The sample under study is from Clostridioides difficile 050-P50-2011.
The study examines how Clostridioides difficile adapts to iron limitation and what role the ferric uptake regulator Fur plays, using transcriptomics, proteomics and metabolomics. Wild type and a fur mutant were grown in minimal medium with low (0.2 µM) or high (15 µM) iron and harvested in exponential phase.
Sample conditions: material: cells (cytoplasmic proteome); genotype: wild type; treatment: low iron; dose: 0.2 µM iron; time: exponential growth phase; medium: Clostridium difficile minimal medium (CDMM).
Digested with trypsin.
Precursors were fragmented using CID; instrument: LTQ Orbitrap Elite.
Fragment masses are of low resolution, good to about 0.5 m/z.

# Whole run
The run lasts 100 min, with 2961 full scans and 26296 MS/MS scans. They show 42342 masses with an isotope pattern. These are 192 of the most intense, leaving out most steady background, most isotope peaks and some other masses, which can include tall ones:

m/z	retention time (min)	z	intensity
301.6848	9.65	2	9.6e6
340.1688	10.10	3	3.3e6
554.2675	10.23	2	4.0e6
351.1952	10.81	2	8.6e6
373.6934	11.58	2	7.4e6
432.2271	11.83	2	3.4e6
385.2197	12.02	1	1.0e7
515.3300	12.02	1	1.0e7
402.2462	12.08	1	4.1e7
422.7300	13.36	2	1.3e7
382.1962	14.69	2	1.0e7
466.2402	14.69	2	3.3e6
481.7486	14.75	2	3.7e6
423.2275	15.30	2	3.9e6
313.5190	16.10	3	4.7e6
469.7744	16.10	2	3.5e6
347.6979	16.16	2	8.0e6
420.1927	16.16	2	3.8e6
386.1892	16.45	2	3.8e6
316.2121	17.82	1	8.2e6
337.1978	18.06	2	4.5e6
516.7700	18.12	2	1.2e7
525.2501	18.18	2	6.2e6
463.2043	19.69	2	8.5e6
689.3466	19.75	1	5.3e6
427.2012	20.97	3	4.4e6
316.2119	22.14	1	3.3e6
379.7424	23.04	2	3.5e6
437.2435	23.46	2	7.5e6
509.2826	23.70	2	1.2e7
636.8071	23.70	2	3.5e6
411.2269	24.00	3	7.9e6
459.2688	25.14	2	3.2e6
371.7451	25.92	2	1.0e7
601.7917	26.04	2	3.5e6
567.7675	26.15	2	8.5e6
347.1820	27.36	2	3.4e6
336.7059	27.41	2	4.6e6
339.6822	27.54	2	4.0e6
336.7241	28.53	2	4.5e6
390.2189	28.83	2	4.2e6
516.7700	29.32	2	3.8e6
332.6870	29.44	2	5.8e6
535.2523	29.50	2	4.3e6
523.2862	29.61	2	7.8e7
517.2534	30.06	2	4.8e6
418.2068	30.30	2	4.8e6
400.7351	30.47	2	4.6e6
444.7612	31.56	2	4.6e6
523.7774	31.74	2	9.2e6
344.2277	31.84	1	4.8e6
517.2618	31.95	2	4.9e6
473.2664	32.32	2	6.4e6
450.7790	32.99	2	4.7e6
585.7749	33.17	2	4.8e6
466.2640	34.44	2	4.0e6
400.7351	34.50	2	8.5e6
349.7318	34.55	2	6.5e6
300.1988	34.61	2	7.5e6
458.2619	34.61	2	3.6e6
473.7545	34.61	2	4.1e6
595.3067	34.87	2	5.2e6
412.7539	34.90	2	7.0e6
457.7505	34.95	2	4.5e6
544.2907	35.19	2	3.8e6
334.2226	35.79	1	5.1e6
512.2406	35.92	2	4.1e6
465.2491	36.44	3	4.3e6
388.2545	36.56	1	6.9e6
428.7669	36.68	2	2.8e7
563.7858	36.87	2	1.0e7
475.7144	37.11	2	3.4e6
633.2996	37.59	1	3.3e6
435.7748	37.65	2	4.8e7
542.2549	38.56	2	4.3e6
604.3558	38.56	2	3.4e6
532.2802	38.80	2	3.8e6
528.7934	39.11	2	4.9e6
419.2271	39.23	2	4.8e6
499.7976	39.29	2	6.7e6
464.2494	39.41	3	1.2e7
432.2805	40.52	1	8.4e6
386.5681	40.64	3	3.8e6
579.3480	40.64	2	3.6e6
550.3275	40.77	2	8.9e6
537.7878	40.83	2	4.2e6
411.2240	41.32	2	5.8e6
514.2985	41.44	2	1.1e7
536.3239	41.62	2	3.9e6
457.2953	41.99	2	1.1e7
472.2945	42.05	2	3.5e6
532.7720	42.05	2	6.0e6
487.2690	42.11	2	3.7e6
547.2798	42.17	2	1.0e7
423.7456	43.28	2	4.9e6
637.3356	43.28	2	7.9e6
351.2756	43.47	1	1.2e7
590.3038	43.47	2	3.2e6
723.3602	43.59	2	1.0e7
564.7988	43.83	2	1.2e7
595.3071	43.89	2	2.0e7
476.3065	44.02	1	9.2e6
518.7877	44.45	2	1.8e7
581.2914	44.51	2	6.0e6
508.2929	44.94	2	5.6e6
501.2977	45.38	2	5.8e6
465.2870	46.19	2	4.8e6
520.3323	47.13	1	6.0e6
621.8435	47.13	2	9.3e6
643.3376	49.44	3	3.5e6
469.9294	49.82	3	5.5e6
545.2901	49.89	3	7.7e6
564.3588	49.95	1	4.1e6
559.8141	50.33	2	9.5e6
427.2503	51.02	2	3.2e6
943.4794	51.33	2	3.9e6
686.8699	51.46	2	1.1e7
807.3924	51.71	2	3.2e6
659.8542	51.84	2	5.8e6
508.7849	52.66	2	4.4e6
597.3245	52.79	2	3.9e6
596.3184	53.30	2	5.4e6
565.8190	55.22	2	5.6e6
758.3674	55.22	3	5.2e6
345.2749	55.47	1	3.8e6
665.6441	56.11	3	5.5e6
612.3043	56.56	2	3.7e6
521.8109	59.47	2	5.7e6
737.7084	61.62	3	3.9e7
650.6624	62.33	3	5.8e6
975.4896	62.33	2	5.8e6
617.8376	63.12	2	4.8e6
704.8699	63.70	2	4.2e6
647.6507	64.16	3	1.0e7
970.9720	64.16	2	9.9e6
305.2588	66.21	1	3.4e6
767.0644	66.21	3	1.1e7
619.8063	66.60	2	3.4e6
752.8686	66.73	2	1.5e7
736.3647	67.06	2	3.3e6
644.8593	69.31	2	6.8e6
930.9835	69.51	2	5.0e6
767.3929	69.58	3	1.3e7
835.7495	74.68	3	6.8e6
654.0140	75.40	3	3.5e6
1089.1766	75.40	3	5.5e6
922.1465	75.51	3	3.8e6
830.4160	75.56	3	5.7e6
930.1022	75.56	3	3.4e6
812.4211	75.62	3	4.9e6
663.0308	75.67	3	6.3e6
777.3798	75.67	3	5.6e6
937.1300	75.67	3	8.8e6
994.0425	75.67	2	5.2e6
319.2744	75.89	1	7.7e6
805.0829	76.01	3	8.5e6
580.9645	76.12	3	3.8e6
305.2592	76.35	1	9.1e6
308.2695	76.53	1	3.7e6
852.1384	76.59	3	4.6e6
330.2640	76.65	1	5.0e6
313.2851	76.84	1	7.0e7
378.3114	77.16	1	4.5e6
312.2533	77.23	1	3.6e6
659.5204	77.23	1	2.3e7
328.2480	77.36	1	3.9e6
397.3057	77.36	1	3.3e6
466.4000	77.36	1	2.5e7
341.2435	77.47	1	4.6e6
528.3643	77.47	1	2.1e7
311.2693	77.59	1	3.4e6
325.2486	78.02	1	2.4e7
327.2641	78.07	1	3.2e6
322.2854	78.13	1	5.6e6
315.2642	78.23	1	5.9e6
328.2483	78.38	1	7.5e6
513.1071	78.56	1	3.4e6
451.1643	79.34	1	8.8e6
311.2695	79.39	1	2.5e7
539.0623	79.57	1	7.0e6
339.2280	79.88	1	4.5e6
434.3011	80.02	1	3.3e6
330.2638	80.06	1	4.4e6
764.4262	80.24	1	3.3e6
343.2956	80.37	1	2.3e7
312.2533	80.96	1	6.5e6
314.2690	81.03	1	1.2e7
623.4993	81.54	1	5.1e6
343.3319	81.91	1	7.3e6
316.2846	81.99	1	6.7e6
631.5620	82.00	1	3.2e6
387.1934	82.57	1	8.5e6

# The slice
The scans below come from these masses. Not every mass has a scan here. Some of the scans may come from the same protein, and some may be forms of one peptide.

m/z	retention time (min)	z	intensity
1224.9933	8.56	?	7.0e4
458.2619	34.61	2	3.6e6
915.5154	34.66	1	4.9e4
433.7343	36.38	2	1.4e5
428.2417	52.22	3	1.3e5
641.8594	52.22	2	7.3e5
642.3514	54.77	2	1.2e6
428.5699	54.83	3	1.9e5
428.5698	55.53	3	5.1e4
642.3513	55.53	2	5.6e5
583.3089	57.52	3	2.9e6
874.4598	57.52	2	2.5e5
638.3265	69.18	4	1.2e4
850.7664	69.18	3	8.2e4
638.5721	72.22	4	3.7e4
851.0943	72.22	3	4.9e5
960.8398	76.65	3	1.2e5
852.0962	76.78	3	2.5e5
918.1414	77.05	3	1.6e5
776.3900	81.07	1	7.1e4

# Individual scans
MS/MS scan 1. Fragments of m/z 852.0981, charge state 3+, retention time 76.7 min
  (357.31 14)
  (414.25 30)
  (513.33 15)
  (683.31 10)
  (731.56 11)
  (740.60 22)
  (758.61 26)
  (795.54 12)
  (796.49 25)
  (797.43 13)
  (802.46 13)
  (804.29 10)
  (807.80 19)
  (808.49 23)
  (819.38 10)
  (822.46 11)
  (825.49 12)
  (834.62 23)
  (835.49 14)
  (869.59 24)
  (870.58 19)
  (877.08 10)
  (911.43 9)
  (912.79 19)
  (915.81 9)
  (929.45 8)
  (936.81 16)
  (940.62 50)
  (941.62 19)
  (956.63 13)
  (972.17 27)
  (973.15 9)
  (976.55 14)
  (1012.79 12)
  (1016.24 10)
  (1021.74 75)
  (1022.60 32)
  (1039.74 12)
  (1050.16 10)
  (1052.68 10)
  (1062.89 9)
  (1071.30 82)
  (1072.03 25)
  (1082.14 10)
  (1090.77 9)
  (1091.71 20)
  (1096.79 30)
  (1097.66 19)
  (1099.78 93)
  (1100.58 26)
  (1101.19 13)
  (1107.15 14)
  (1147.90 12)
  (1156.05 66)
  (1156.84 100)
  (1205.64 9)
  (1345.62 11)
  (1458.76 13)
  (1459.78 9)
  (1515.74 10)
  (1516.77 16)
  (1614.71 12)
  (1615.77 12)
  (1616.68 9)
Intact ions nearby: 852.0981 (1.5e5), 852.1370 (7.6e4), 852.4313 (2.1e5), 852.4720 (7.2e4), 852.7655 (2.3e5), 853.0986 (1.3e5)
Leading candidate: VFDYSALDTM[Oxidation]DALGVAENLVGLPK
Match confidence: 99%
From: ABC-type transport system, iron-family extracellular substrate-binding protein (CD630_16500, Q186K4)
Fragment ions: 357.31 (y3) | 414.25 (y4) | 513.33 (y5) | 740.60 (y7) | 869.59 (y8) | 940.62 (y9) | 1039.74 (y10) | 1096.79 (y11) | 822.46 (y16++) | 936.81 (y18++) | 972.17 (y19++) | 683.31 (b6) | 796.49 (b7) | 911.43 (b8) | 1345.62 (b12) | 1458.76 (b13) | 1515.74 (b14) | 758.61 (b14++) | 1614.71 (b15) | 1021.74 (b19++) | 1071.30 (b20++) | 1099.78 (b21++) | 1156.05 (b22++) | 834.62 (b16-H2O++) | 1090.77 (b21-H2O++) | 797.43 (b7 iso1) | 941.62 (y9 iso1) | 1097.66 (y11 iso1) | 1459.78 (b13 iso1) | 1615.77 (b15 iso1)

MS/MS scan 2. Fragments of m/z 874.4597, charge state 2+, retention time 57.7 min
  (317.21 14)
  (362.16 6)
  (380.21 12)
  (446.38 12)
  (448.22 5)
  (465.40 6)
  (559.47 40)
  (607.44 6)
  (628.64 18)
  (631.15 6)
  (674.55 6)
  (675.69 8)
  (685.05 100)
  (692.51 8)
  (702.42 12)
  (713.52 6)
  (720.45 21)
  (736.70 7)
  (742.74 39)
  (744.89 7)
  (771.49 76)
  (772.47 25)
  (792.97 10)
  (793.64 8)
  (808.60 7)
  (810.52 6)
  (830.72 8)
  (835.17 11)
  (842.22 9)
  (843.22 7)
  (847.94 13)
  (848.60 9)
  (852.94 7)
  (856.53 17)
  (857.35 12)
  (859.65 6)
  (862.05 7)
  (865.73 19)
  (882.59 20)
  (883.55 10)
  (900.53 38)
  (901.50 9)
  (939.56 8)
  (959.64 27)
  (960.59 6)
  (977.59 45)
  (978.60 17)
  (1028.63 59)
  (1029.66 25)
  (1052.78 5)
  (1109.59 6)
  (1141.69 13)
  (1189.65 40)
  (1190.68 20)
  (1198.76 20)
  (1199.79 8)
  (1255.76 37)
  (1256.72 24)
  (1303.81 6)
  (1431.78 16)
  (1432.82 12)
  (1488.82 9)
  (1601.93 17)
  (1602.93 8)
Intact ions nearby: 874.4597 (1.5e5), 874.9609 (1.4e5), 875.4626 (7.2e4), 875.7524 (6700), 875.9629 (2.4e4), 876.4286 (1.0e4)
Leading candidate: YTDLGGLKEPDLEGIK
Match confidence: 99%
From: ABC-type transport system, iron-family extracellular substrate-binding protein (CD630_16500, Q186K4)
Fragment ions: 317.21 (y3) | 446.38 (y4) | 559.47 (y5) | 674.55 (y6) | 771.49 (y7) | 900.53 (y8) | 1028.63 (y9) | 1141.69 (y10) | 1198.76 (y11) | 1255.76 (y12) | 628.64 (y12++) | 685.05 (y13++) | 742.74 (y14++) | 380.21 (b3) | 607.44 (b6) | 720.45 (b7) | 848.60 (b8) | 977.59 (b9) | 1189.65 (b11) | 1431.78 (b13) | 1488.82 (b14) | 744.89 (b14++) | 1601.93 (b15) | 882.59 (y8-H2O) | 362.16 (b3-H2O) | 702.42 (b7-H2O) | 959.64 (b9-H2O) | 465.40 (a4) | 692.51 (a7) | 865.73 (parent-H2O++) | 772.47 (y7 iso1) | 901.50 (y8 iso1) | 978.60 (b9 iso1) | 1029.66 (y9 iso1) | 1190.68 (b11 iso1) | 1199.79 (y11 iso1) | 1256.72 (y12 iso1) | 1432.82 (b13 iso1) | 1602.93 (b15 iso1)

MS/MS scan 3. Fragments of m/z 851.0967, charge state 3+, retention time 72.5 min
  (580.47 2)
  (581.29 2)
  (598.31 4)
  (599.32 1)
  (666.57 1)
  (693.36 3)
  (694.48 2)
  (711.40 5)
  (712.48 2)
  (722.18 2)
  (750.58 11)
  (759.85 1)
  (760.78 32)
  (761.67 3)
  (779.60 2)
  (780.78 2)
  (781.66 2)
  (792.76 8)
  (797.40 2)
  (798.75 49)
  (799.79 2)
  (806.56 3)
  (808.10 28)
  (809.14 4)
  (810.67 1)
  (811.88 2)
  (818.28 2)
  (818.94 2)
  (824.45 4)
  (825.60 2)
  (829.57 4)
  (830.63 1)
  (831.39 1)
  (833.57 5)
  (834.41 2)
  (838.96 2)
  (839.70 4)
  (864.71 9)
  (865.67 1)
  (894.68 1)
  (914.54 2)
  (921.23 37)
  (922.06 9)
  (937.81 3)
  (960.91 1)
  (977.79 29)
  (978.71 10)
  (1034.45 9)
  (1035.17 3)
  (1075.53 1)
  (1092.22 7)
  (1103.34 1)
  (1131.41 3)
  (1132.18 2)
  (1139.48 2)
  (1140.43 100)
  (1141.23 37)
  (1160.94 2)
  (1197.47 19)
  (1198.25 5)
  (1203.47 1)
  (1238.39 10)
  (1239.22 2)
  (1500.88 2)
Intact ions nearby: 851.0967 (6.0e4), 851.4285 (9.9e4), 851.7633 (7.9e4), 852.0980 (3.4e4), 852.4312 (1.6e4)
Leading candidate: SANPDLIIIN[Deamidated]GRQEDFYEQLSK
Match confidence: 85%
Alternative assignments: SANPDLIIINGRQ[Deamidated]EDFYEQLSK, 5%
The site of the modification is ambiguous.
From: ABC-type transport system, iron-family extracellular substrate-binding protein (CD630_16500, Q186K4)
Fragment ions (top candidate): 914.54 (y7) | 750.58 (y12++) | 808.10 (y13++) | 864.71 (y14++) | 921.23 (y15++) | 977.79 (y16++) | 1140.43 (y19++) | 760.78 (y19+++) | 1197.47 (y20++) | 798.75 (y20+++) | 598.31 (b6) | 711.40 (b7) | 824.45 (b8) | 581.29 (b6-NH3) | 693.36 (b7-H2O) | 806.56 (b8-H2O) | 792.76 (y20-H2O+++ or y20-NH3+++) | 1034.45 (y17++ or b10-H2O) | 599.32 (b6 iso1) | 712.48 (b7 iso1) | 825.60 (b8 iso1)

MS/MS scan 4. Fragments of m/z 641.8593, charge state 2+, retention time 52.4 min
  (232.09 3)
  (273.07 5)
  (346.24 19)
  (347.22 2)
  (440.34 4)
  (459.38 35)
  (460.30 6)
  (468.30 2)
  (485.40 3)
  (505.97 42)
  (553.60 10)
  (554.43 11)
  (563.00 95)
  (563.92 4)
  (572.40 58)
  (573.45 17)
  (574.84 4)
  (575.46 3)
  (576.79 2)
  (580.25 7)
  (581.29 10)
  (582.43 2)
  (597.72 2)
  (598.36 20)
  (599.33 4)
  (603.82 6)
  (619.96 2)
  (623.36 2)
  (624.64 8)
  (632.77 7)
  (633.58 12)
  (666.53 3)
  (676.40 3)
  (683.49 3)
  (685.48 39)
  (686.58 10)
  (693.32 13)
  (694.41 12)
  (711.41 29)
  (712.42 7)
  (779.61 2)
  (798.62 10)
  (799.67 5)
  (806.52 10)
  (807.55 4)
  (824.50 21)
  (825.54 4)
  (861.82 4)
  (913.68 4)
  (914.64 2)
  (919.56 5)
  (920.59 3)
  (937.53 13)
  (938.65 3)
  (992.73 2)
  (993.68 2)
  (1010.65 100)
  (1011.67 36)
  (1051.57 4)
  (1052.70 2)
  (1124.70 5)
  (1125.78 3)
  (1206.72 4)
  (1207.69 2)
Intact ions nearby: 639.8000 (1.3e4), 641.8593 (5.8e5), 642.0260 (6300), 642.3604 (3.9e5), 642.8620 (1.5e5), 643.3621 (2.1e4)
Compared with scan 3, this peptide measures about 1268.56 Da lighter. Recurring here: that scan's b6, b7 and b8. Moved by the same mass, divided by the ion's charge: that scan's y19++ to 505.97 (y9++ here), y20++ to 563.00 (y10++ here).
Leading candidate: SANPDLIIINGR
Match confidence: 99%
From: ABC-type transport system, iron-family extracellular substrate-binding protein (CD630_16500, Q186K4)
Fragment ions: 232.09 (y2) | 346.24 (y3) | 459.38 (y4) | 572.40 (y5) | 685.48 (y6) | 798.62 (y7) | 913.68 (y8) | 1010.65 (y9) | 505.97 (y9++) | 1124.70 (y10) | 563.00 (y10++) | 273.07 (b3) | 598.36 (b6) | 711.41 (b7) | 824.50 (b8) | 937.53 (b9) | 1051.57 (b10) | 554.43 (y5-H2O) | 992.73 (y9-H2O) | 468.30 (b5-NH3) | 580.25 (b6-H2O) | 581.29 (b6-NH3) | 693.32 (b7-H2O) | 806.52 (b8-H2O) | 919.56 (b9-H2O) | 683.49 (a7) | 460.30 (y4 iso1) | 573.45 (y5 iso1) | 582.43 (b6-NH3 iso1) | 599.33 (b6 iso1) | 686.58 (y6 iso1) | 712.42 (b7 iso1) | 799.67 (y7 iso1) | 825.54 (b8 iso1) | 914.64 (y8 iso1) | 938.65 (b9 iso1) | 1011.67 (y9 iso1) | 1052.70 (b10 iso1) | 1125.78 (y10 iso1)

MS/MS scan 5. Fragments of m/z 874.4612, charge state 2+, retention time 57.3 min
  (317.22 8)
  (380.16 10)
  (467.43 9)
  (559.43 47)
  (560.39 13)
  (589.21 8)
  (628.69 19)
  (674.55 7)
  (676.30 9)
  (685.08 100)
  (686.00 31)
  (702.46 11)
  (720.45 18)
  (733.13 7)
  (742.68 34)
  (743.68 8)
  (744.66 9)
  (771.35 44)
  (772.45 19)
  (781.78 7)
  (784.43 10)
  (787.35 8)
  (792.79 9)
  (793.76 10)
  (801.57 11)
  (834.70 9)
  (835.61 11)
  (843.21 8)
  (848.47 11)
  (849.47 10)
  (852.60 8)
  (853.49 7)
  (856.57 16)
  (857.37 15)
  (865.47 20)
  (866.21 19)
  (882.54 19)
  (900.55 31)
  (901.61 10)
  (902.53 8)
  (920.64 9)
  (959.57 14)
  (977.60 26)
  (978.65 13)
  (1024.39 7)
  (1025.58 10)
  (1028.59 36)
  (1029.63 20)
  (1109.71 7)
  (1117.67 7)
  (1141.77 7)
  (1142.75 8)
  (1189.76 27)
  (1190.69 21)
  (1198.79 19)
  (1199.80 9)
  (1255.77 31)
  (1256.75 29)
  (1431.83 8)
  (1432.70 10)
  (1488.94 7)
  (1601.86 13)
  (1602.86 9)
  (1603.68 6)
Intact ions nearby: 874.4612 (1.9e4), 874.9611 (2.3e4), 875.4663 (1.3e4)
Same precursor as scan 2 and at about the same time. The peaks in common include that scan's y8, y9, y10, y11, y12, y12++, y13++ and y14++.
Leading candidate: YTDLGGLKEPDLEGIK
Match confidence: 99%
From: ABC-type transport system, iron-family extracellular substrate-binding protein (CD630_16500, Q186K4)
Fragment ions: 317.22 (y3) | 559.43 (y5) | 674.55 (y6) | 771.35 (y7) | 900.55 (y8) | 1028.59 (y9) | 1141.77 (y10) | 1198.79 (y11) | 1255.77 (y12) | 628.69 (y12++) | 685.08 (y13++) | 742.68 (y14++) | 380.16 (b3) | 720.45 (b7) | 848.47 (b8) | 977.60 (b9) | 1189.76 (b11) | 1431.83 (b13) | 1488.94 (b14) | 1601.86 (b15) | 801.57 (b15++) | 882.54 (y8-H2O) | 702.46 (b7-H2O) | 959.57 (b9-H2O) | 865.47 (parent-H2O++) | 560.39 (y5 iso1) | 772.45 (y7 iso1) | 901.61 (y8 iso1) | 978.65 (b9 iso1) | 1029.63 (y9 iso1) | 1190.69 (b11 iso1) | 1199.80 (y11 iso1) | 1256.75 (y12 iso1) | 1602.86 (b15 iso1)

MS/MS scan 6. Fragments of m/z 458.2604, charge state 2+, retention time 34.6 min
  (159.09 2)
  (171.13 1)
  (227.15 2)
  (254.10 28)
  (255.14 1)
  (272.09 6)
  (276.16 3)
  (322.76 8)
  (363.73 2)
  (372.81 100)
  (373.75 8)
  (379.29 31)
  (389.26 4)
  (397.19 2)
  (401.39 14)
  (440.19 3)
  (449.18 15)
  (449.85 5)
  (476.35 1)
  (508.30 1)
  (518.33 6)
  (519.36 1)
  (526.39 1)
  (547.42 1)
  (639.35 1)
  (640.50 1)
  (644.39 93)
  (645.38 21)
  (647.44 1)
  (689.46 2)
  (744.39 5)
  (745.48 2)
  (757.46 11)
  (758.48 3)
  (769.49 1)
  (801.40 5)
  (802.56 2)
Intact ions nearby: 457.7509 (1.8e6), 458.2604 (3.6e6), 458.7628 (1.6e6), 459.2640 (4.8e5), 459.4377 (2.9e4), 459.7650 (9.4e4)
Leading candidate: ASLPASLEK
Match confidence: 99%
From: ABC-type transport system, iron-family extracellular substrate-binding protein (CD630_16500, Q186K4)
Fragment ions: 276.16 (y2) | 389.26 (y3) | 644.39 (y6) | 322.76 (y6++) | 757.46 (y7) | 379.29 (y7++) | 272.09 (b3) | 440.19 (b5) | 254.10 (b3-H2O) | 449.18 (parent-H2O++) | 645.38 (y6 iso1) | 758.48 (y7 iso1)

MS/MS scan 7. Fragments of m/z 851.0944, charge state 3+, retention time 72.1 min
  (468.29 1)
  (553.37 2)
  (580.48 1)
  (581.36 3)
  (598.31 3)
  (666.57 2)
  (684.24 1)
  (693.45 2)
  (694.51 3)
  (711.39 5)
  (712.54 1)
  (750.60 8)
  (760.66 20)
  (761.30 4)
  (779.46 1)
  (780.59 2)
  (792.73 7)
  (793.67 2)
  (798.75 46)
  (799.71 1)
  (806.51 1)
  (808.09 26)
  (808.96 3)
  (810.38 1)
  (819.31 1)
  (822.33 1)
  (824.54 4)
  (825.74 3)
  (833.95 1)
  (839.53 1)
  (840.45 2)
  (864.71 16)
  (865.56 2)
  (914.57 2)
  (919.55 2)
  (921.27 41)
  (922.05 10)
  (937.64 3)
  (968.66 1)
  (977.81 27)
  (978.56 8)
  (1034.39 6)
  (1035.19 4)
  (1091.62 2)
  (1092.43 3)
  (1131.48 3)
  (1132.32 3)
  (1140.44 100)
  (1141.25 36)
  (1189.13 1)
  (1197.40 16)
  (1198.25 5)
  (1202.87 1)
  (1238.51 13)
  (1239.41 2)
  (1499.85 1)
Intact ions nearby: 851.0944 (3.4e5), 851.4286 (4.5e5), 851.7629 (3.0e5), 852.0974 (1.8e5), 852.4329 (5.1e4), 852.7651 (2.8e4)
The same precursor as scan 3 and at about the same time. Shared peaks include that scan's y13++, y14++, y15++, y16++, y19++, y19+++, y20++ and y20+++.
Leading candidate: SANPDLIIIN[Deamidated]GRQEDFYEQLSK
Match confidence: 95%
From: ABC-type transport system, iron-family extracellular substrate-binding protein (CD630_16500, Q186K4)
Fragment ions: 750.60 (y12++) | 808.09 (y13++) | 864.71 (y14++) | 921.27 (y15++) | 977.81 (y16++) | 1034.39 (y17++) | 1140.44 (y19++) | 760.66 (y19+++) | 1197.40 (y20++) | 798.75 (y20+++) | 598.31 (b6) | 711.39 (b7) | 824.54 (b8) | 937.64 (b9) | 581.36 (b6-NH3) | 693.45 (b7-H2O) | 694.51 (b7-NH3) | 712.54 (b7 iso1) | 825.74 (b8 iso1)

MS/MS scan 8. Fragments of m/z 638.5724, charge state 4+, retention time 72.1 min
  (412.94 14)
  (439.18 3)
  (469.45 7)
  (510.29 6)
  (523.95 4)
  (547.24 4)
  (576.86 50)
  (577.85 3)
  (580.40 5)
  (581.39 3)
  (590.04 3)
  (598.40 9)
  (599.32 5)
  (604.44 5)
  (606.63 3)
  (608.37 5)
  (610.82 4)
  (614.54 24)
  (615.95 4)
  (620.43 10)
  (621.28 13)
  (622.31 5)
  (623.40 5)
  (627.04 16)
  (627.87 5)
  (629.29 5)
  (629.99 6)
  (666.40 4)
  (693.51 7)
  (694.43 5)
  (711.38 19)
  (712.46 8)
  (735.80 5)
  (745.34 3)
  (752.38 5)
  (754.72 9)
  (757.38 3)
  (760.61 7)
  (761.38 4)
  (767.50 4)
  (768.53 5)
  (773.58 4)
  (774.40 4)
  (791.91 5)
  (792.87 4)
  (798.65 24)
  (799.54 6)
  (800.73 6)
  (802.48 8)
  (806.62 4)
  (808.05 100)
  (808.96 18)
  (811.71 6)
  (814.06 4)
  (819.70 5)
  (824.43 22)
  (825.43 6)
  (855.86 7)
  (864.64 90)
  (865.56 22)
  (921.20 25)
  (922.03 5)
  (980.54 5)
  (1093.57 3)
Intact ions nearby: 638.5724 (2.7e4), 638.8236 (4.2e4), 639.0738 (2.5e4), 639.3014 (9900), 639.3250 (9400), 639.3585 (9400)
The same neutral mass as scan 7, in a different charge state and at about the same time. Shared peaks include scan 7's b6, b7, b8, y13++, y14++, y15++ and y20+++.
Leading candidate: SANPDLIIIN[Deamidated]GRQEDFYEQLSK
Match confidence: 85%
Alternative assignments: another sequence or form, 15%
From: ABC-type transport system, iron-family extracellular substrate-binding protein (CD630_16500, Q186K4)
Fragment ions: 604.44 (y5) | 767.50 (y6) | 808.05 (y13++) | 864.64 (y14++) | 576.86 (y14+++) | 921.20 (y15++) | 614.54 (y15+++) | 798.65 (y20+++) | 598.40 (b6) | 711.38 (b7) | 824.43 (b8) | 412.94 (b8++) | 712.46 (b7 iso1) | 825.43 (b8 iso1)

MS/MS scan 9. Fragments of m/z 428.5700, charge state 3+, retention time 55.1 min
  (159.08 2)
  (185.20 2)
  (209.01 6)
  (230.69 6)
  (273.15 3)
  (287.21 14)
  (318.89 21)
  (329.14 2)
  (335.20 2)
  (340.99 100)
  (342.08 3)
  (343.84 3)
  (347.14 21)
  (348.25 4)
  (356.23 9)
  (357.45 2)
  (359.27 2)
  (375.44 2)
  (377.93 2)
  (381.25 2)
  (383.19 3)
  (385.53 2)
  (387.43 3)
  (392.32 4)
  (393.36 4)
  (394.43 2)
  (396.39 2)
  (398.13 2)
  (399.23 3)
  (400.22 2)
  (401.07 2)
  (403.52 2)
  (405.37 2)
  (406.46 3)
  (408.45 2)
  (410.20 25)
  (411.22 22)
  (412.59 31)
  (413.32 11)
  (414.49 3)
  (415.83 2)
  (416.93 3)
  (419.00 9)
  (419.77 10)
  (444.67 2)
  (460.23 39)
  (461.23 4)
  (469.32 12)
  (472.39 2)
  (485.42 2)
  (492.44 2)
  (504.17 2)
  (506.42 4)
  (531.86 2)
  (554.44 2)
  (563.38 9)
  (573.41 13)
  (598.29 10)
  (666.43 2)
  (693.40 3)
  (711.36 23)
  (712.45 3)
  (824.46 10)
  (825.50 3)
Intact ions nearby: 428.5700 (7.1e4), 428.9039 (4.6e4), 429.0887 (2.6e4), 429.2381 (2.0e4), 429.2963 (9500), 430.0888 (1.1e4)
Compared with scan 4, the neutral mass is about 0.98 Da heavier. Shared peaks include scan 4's b3, b6, b7, b8, y9++ and y10++.
Leading candidate: SANPDLIIIN[Deamidated]GR
Match confidence: 95%
From: ABC-type transport system, iron-family extracellular substrate-binding protein (CD630_16500, Q186K4)
Fragment ions: 347.14 (y3) | 460.23 (y4) | 230.69 (y4++) | 573.41 (y5) | 287.21 (y5++) | 343.84 (y6++) | 506.42 (y9++) | 563.38 (y10++) | 273.15 (b3) | 598.29 (b6) | 711.36 (b7) | 356.23 (b7++) | 824.46 (b8) | 412.59 (b8++) | 469.32 (b9++) | 693.40 (b7-H2O) | 461.23 (y4 iso1) | 712.45 (b7 iso1) | 825.50 (b8 iso1)

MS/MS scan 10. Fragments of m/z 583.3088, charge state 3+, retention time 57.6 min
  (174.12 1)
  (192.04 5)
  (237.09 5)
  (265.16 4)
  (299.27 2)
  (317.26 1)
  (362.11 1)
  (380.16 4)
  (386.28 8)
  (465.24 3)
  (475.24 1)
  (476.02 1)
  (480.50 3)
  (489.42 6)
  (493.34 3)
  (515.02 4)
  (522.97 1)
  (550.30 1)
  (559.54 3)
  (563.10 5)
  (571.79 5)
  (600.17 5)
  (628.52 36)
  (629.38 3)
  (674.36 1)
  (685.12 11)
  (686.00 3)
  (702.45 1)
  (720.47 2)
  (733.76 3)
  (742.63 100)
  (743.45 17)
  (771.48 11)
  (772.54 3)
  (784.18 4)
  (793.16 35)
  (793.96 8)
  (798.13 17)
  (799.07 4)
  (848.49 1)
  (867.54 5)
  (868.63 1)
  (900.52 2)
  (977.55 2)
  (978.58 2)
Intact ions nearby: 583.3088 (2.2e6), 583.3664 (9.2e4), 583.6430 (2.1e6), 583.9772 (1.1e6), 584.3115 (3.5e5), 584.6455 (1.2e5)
Same neutral mass as scan 2, at another charge and at about the same time. Recurring here: scan 2's b8, b9, y3, y7, y8, y12++, y13++ and y14++.
Leading candidate: YTDLGGLKEPDLEGIK
Match confidence: 99%
From: ABC-type transport system, iron-family extracellular substrate-binding protein (CD630_16500, Q186K4)
Fragment ions: 317.26 (y3) | 771.48 (y7) | 386.28 (y7++) | 900.52 (y8) | 515.02 (y9++) | 600.17 (y11++) | 628.52 (y12++) | 685.12 (y13++) | 742.63 (y14++) | 793.16 (y15++) | 265.16 (b2) | 380.16 (b3) | 493.34 (b4) | 550.30 (b5) | 720.47 (b7) | 848.49 (b8) | 977.55 (b9) | 237.09 (a2) | 465.24 (a4) | 772.54 (y7 iso1) | 978.58 (b9 iso1)

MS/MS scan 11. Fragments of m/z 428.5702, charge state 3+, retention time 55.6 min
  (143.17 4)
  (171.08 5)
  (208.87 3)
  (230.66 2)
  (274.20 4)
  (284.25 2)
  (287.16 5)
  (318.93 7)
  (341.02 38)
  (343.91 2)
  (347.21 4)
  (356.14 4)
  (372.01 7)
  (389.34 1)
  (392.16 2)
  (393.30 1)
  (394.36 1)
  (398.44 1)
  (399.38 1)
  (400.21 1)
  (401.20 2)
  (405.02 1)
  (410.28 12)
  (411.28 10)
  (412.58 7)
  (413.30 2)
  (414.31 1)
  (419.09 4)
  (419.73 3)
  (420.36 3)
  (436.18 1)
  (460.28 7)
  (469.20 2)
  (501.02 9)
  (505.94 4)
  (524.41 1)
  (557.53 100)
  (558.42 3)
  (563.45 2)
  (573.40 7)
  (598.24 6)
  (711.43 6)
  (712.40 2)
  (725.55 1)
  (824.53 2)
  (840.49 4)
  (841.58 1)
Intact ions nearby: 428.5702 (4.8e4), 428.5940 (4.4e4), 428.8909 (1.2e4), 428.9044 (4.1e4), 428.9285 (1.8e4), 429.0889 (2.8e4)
The same precursor as scan 9. Recurring here: that scan's b7++, b8, y3, y4, y4++, y5, y5++ and y10++.
Leading candidate: SANPDLIIIN[Deamidated]GR
Match confidence: 85%
Alternative assignments: another sequence or form, 15%
From: ABC-type transport system, iron-family extracellular substrate-binding protein (CD630_16500, Q186K4)
Fragment ions: 347.21 (y3) | 460.28 (y4) | 230.66 (y4++) | 573.40 (y5) | 287.16 (y5++) | 563.45 (y10++) | 598.24 (b6) | 711.43 (b7) | 356.14 (b7++) | 824.53 (b8) | 712.40 (b7 iso1)

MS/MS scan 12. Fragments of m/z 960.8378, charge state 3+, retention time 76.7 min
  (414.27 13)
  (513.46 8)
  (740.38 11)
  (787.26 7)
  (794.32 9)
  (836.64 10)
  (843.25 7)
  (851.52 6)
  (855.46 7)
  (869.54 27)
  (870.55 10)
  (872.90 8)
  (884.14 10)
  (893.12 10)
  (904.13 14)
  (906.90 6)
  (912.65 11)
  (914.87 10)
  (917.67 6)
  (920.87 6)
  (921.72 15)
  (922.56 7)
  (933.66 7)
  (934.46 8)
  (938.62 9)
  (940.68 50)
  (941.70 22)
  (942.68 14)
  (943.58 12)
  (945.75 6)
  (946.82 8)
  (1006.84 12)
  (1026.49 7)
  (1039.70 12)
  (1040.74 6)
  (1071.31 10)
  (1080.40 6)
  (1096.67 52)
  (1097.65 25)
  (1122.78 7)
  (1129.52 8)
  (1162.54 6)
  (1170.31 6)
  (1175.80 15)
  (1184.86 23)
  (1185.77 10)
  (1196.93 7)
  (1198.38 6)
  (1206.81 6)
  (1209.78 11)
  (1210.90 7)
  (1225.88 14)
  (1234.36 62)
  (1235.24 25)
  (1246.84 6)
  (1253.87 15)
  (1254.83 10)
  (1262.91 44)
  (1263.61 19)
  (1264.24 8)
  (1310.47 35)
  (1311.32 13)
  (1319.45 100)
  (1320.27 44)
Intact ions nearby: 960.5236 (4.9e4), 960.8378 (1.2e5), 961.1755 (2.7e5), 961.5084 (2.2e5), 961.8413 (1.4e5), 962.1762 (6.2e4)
Against scan 1, the neutral mass is about 326.22 Da heavier. Recurring here: that scan's y4, y5, y7, y8, y9, y10 and y11. Moved by the same mass, divided by the ion's charge: that scan's b7 to 1122.78 (b10 here), b14++ to 921.72 (b17++ here), b19++ to 1184.86 (b22++ here), b20++ to 1234.36 (b23++ here), b21++ to 1262.91 (b24++ here).
Leading candidate: KVVVFDYSALDTM[Oxidation]DALGVAENLVGLPK
Match confidence: 99%
From: ABC-type transport system, iron-family extracellular substrate-binding protein (CD630_16500, Q186K4)
Fragment ions: 414.27 (y4) | 513.46 (y5) | 740.38 (y7) | 869.54 (y8) | 940.68 (y9) | 1039.70 (y10) | 1096.67 (y11) | 1209.78 (y12) | 938.62 (b8) | 1122.78 (b10) | 836.64 (b15++) | 893.12 (b16++) | 921.72 (b17++) | 1071.31 (b20++) | 1184.86 (b22++) | 1234.36 (b23++) | 1262.91 (b24++) | 1319.45 (b25++) | 884.14 (b16-H2O++) | 912.65 (b17-H2O++) | 1175.80 (b22-H2O++) | 1253.87 (b24-H2O++) | 1310.47 (b25-H2O++) | 1006.84 (b19++ or y20-H2O++) | 870.55 (y8 iso1) | 941.70 (y9 iso1) | 1040.74 (y10 iso1) | 1097.65 (y11 iso1) | 1210.90 (y12 iso1)

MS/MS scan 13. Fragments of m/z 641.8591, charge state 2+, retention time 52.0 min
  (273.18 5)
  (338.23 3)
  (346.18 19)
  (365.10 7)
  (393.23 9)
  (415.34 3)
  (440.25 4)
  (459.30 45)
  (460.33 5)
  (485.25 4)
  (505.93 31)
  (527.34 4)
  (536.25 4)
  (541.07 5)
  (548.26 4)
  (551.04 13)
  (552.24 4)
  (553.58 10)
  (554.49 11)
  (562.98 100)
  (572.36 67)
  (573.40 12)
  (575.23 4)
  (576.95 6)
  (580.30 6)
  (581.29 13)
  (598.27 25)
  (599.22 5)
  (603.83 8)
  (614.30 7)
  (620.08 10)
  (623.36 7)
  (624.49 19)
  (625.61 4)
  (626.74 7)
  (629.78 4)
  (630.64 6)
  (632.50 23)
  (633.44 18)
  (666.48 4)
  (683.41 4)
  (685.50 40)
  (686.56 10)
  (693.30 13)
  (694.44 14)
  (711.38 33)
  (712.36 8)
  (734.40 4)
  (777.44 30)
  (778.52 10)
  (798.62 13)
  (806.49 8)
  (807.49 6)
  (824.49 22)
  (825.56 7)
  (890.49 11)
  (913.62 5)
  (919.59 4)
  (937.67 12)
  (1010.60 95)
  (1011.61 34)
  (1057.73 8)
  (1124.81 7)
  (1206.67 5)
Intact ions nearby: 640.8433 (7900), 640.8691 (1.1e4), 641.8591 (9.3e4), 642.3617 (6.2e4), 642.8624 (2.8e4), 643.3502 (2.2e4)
Same precursor as scan 4 and at about the same time. The peaks in common include that scan's y5, y6, y7, y8, y9, y9++, y10 and y10++.
Leading candidate: SANPDLIIINGR
Match confidence: 99%
From: ABC-type transport system, iron-family extracellular substrate-binding protein (CD630_16500, Q186K4)
Fragment ions: 346.18 (y3) | 459.30 (y4) | 572.36 (y5) | 685.50 (y6) | 798.62 (y7) | 913.62 (y8) | 1010.60 (y9) | 505.93 (y9++) | 1124.81 (y10) | 562.98 (y10++) | 273.18 (b3) | 485.25 (b5) | 598.27 (b6) | 711.38 (b7) | 824.49 (b8) | 937.67 (b9) | 580.30 (b6-H2O) | 581.29 (b6-NH3) | 693.30 (b7-H2O) | 694.44 (b7-NH3) | 806.49 (b8-H2O) | 919.59 (b9-H2O) | 683.41 (a7) | 460.33 (y4 iso1) | 573.40 (y5 iso1) | 599.22 (b6 iso1) | 686.56 (y6 iso1) | 712.36 (b7 iso1) | 825.56 (b8 iso1) | 1011.61 (y9 iso1)

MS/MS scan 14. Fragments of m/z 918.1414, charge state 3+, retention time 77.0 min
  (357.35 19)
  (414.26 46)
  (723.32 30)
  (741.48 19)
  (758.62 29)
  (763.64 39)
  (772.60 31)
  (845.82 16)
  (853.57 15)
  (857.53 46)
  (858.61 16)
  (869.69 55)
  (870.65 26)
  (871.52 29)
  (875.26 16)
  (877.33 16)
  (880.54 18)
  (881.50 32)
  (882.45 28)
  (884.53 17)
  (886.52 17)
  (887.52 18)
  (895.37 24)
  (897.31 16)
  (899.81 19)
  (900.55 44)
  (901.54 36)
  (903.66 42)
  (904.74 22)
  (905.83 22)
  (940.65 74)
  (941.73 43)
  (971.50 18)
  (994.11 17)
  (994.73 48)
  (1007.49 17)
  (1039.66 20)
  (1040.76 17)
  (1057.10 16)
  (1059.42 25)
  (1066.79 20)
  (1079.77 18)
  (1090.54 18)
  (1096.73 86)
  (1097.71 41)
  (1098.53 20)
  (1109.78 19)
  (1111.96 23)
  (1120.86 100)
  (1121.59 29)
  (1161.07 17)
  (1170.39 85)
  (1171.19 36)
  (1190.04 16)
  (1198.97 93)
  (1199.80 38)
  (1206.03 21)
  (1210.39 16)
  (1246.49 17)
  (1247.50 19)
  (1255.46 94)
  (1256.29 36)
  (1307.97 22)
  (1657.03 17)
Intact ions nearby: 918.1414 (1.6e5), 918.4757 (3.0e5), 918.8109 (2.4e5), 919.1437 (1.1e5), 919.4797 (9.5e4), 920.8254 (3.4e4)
Relative to scan 12, this peptide measures about 128.09 Da lighter. The peaks in common include scan 12's y4, y8, y9, y10 and y11. Shifted by that mass, divided by the ion's charge: scan 12's b10 to 994.73 (b9 here), b17++ to 857.53 (b16++ here), b22++ to 1120.86 (b21++ here), b23++ to 1170.39 (b22++ here), b24++ to 1198.97 (b23++ here).
Leading candidate: VVVFDYSALDTM[Oxidation]DALGVAENLVGLPK
Match confidence: 90%
From: ABC-type transport system, iron-family extracellular substrate-binding protein (CD630_16500, Q186K4)
Fragment ions: 357.35 (y3) | 414.26 (y4) | 869.69 (y8) | 940.65 (y9) | 1039.66 (y10) | 1096.73 (y11) | 723.32 (b6) | 881.50 (b8) | 994.73 (b9) | 1109.78 (b10) | 1657.03 (b15) | 857.53 (b16++) | 1120.86 (b21++) | 1170.39 (b22++) | 1198.97 (b23++) | 1255.46 (b24++) | 1079.77 (y11-NH3) | 1161.07 (b22-H2O++) | 1246.49 (b24-H2O++) | 853.57 (a8) | 870.65 (y8 iso1) | 941.73 (y9 iso1) | 1040.76 (y10 iso1) | 1097.71 (y11 iso1)

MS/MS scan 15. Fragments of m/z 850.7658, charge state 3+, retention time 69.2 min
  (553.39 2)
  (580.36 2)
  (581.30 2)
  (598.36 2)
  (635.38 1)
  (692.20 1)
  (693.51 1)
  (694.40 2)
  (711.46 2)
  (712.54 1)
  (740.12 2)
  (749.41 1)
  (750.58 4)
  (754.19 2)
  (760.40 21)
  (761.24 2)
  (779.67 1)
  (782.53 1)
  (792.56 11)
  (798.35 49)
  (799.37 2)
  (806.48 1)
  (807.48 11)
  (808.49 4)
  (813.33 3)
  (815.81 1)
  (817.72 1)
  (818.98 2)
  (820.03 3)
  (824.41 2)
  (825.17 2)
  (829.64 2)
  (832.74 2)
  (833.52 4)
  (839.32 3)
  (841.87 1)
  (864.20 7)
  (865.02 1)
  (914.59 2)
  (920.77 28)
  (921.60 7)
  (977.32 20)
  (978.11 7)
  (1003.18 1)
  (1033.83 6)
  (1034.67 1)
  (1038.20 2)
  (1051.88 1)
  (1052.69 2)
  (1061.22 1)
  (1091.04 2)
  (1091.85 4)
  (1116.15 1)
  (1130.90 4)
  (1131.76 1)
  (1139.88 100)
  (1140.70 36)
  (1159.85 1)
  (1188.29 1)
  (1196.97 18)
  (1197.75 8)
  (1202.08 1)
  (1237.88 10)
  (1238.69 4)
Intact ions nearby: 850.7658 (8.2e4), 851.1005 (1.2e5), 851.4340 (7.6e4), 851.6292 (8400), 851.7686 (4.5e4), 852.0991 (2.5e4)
Compared with scan 8, this peptide measures about 0.98 Da lighter. Shared peaks include scan 8's b7, y14++, y15++ and y20+++.
Leading candidate: SANPDLIIINGRQEDFYEQLSK
Match confidence: 99%
From: ABC-type transport system, iron-family extracellular substrate-binding protein (CD630_16500, Q186K4)
Fragment ions: 914.59 (y7) | 750.58 (y12++) | 864.20 (y14++) | 920.77 (y15++) | 977.32 (y16++) | 1033.83 (y17++) | 1091.04 (y18++) | 1139.88 (y19++) | 760.40 (y19+++) | 1196.97 (y20++) | 798.35 (y20+++) | 711.46 (b7) | 818.98 (b15++) | 581.30 (b6-NH3) | 694.40 (b7-NH3) | 792.56 (y20-NH3+++ or y20-H2O+++) | 807.48 (y13++ or b8-NH3) | 712.54 (b7 iso1)

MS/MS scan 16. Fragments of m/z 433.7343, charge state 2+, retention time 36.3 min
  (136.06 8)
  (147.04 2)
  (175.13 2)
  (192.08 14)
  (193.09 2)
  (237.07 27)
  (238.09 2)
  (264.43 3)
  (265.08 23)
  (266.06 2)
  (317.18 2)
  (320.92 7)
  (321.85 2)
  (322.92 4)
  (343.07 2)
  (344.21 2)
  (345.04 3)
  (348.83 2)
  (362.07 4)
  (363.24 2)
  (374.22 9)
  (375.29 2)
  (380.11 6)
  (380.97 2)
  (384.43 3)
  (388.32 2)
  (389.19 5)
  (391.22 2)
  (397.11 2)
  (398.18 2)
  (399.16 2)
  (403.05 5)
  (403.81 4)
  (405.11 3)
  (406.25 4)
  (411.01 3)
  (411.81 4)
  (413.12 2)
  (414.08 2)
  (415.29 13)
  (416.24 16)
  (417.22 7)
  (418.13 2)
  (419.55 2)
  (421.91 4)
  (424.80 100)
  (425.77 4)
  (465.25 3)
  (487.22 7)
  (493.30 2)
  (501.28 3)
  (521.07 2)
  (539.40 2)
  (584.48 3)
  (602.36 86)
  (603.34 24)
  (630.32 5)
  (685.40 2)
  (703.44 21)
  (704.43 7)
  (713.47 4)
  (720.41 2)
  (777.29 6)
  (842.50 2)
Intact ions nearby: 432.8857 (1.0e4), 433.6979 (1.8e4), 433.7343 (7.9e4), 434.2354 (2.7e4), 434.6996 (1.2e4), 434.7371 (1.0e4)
Relative to scan 10, the neutral mass is about 881.45 Da lighter. Recurring here: that scan's b2, b3 and y3.
Leading candidate: YTDLGGLK
Match confidence: 95%
From: ABC-type transport system, iron-family extracellular substrate-binding protein (CD630_16500, Q186K4)
Fragment ions: 317.18 (y3) | 374.22 (y4) | 487.22 (y5) | 602.36 (y6) | 703.44 (y7) | 265.08 (b2) | 380.11 (b3) | 362.07 (b3-H2O) | 237.07 (a2) | 465.25 (a4) | 424.80 (parent-H2O++) | 375.29 (y4 iso1) | 380.97 (b3 iso1) | 603.34 (y6 iso1) | 704.43 (y7 iso1)

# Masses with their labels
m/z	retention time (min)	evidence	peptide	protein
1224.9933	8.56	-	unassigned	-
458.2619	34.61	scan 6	ASLPASLEK	ABC-type transport system, iron-family extracellular substrate-binding protein (Q186K4)
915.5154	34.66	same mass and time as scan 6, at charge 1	ASLPASLEK	ABC-type transport system, iron-family extracellular substrate-binding protein (Q186K4)
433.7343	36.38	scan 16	YTDLGGLK	ABC-type transport system, iron-family extracellular substrate-binding protein (Q186K4)
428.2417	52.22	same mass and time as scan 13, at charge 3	SANPDLIIINGR	ABC-type transport system, iron-family extracellular substrate-binding protein (Q186K4)
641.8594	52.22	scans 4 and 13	SANPDLIIINGR	ABC-type transport system, iron-family extracellular substrate-binding protein (Q186K4)
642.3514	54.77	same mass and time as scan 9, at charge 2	SANPDLIIIN[Deamidated]GR	ABC-type transport system, iron-family extracellular substrate-binding protein (Q186K4)
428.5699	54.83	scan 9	SANPDLIIIN[Deamidated]GR	ABC-type transport system, iron-family extracellular substrate-binding protein (Q186K4)
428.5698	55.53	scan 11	SANPDLIIIN[Deamidated]GR	ABC-type transport system, iron-family extracellular substrate-binding protein (Q186K4)
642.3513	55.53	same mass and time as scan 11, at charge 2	SANPDLIIIN[Deamidated]GR	ABC-type transport system, iron-family extracellular substrate-binding protein (Q186K4)
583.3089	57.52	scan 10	YTDLGGLKEPDLEGIK	ABC-type transport system, iron-family extracellular substrate-binding protein (Q186K4)
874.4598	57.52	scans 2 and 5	YTDLGGLKEPDLEGIK	ABC-type transport system, iron-family extracellular substrate-binding protein (Q186K4)
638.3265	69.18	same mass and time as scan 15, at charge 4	SANPDLIIINGRQEDFYEQLSK	ABC-type transport system, iron-family extracellular substrate-binding protein (Q186K4)
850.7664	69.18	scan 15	SANPDLIIINGRQEDFYEQLSK	ABC-type transport system, iron-family extracellular substrate-binding protein (Q186K4)
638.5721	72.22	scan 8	SANPDLIIIN[Deamidated]GRQEDFYEQLSK	ABC-type transport system, iron-family extracellular substrate-binding protein (Q186K4)
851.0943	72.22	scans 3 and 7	SANPDLIIIN[Deamidated]GRQEDFYEQLSK	ABC-type transport system, iron-family extracellular substrate-binding protein (Q186K4)
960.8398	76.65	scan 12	KVVVFDYSALDTM[Oxidation]DALGVAENLVGLPK	ABC-type transport system, iron-family extracellular substrate-binding protein (Q186K4)
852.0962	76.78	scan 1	VFDYSALDTM[Oxidation]DALGVAENLVGLPK	ABC-type transport system, iron-family extracellular substrate-binding protein (Q186K4)
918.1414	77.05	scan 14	VVVFDYSALDTM[Oxidation]DALGVAENLVGLPK	ABC-type transport system, iron-family extracellular substrate-binding protein (Q186K4)
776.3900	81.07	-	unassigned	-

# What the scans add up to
- Scans 1, 2, 3, 4, 5, 6, 7, 8, 9, 10, 11, 12, 13, 14, 15 and 16: 8 peptides of ABC-type transport system, iron-family extracellular substrate-binding protein (CD630_16500, Q186K4). These scans cover residues 57-92 and 98-135 of its 321 residues.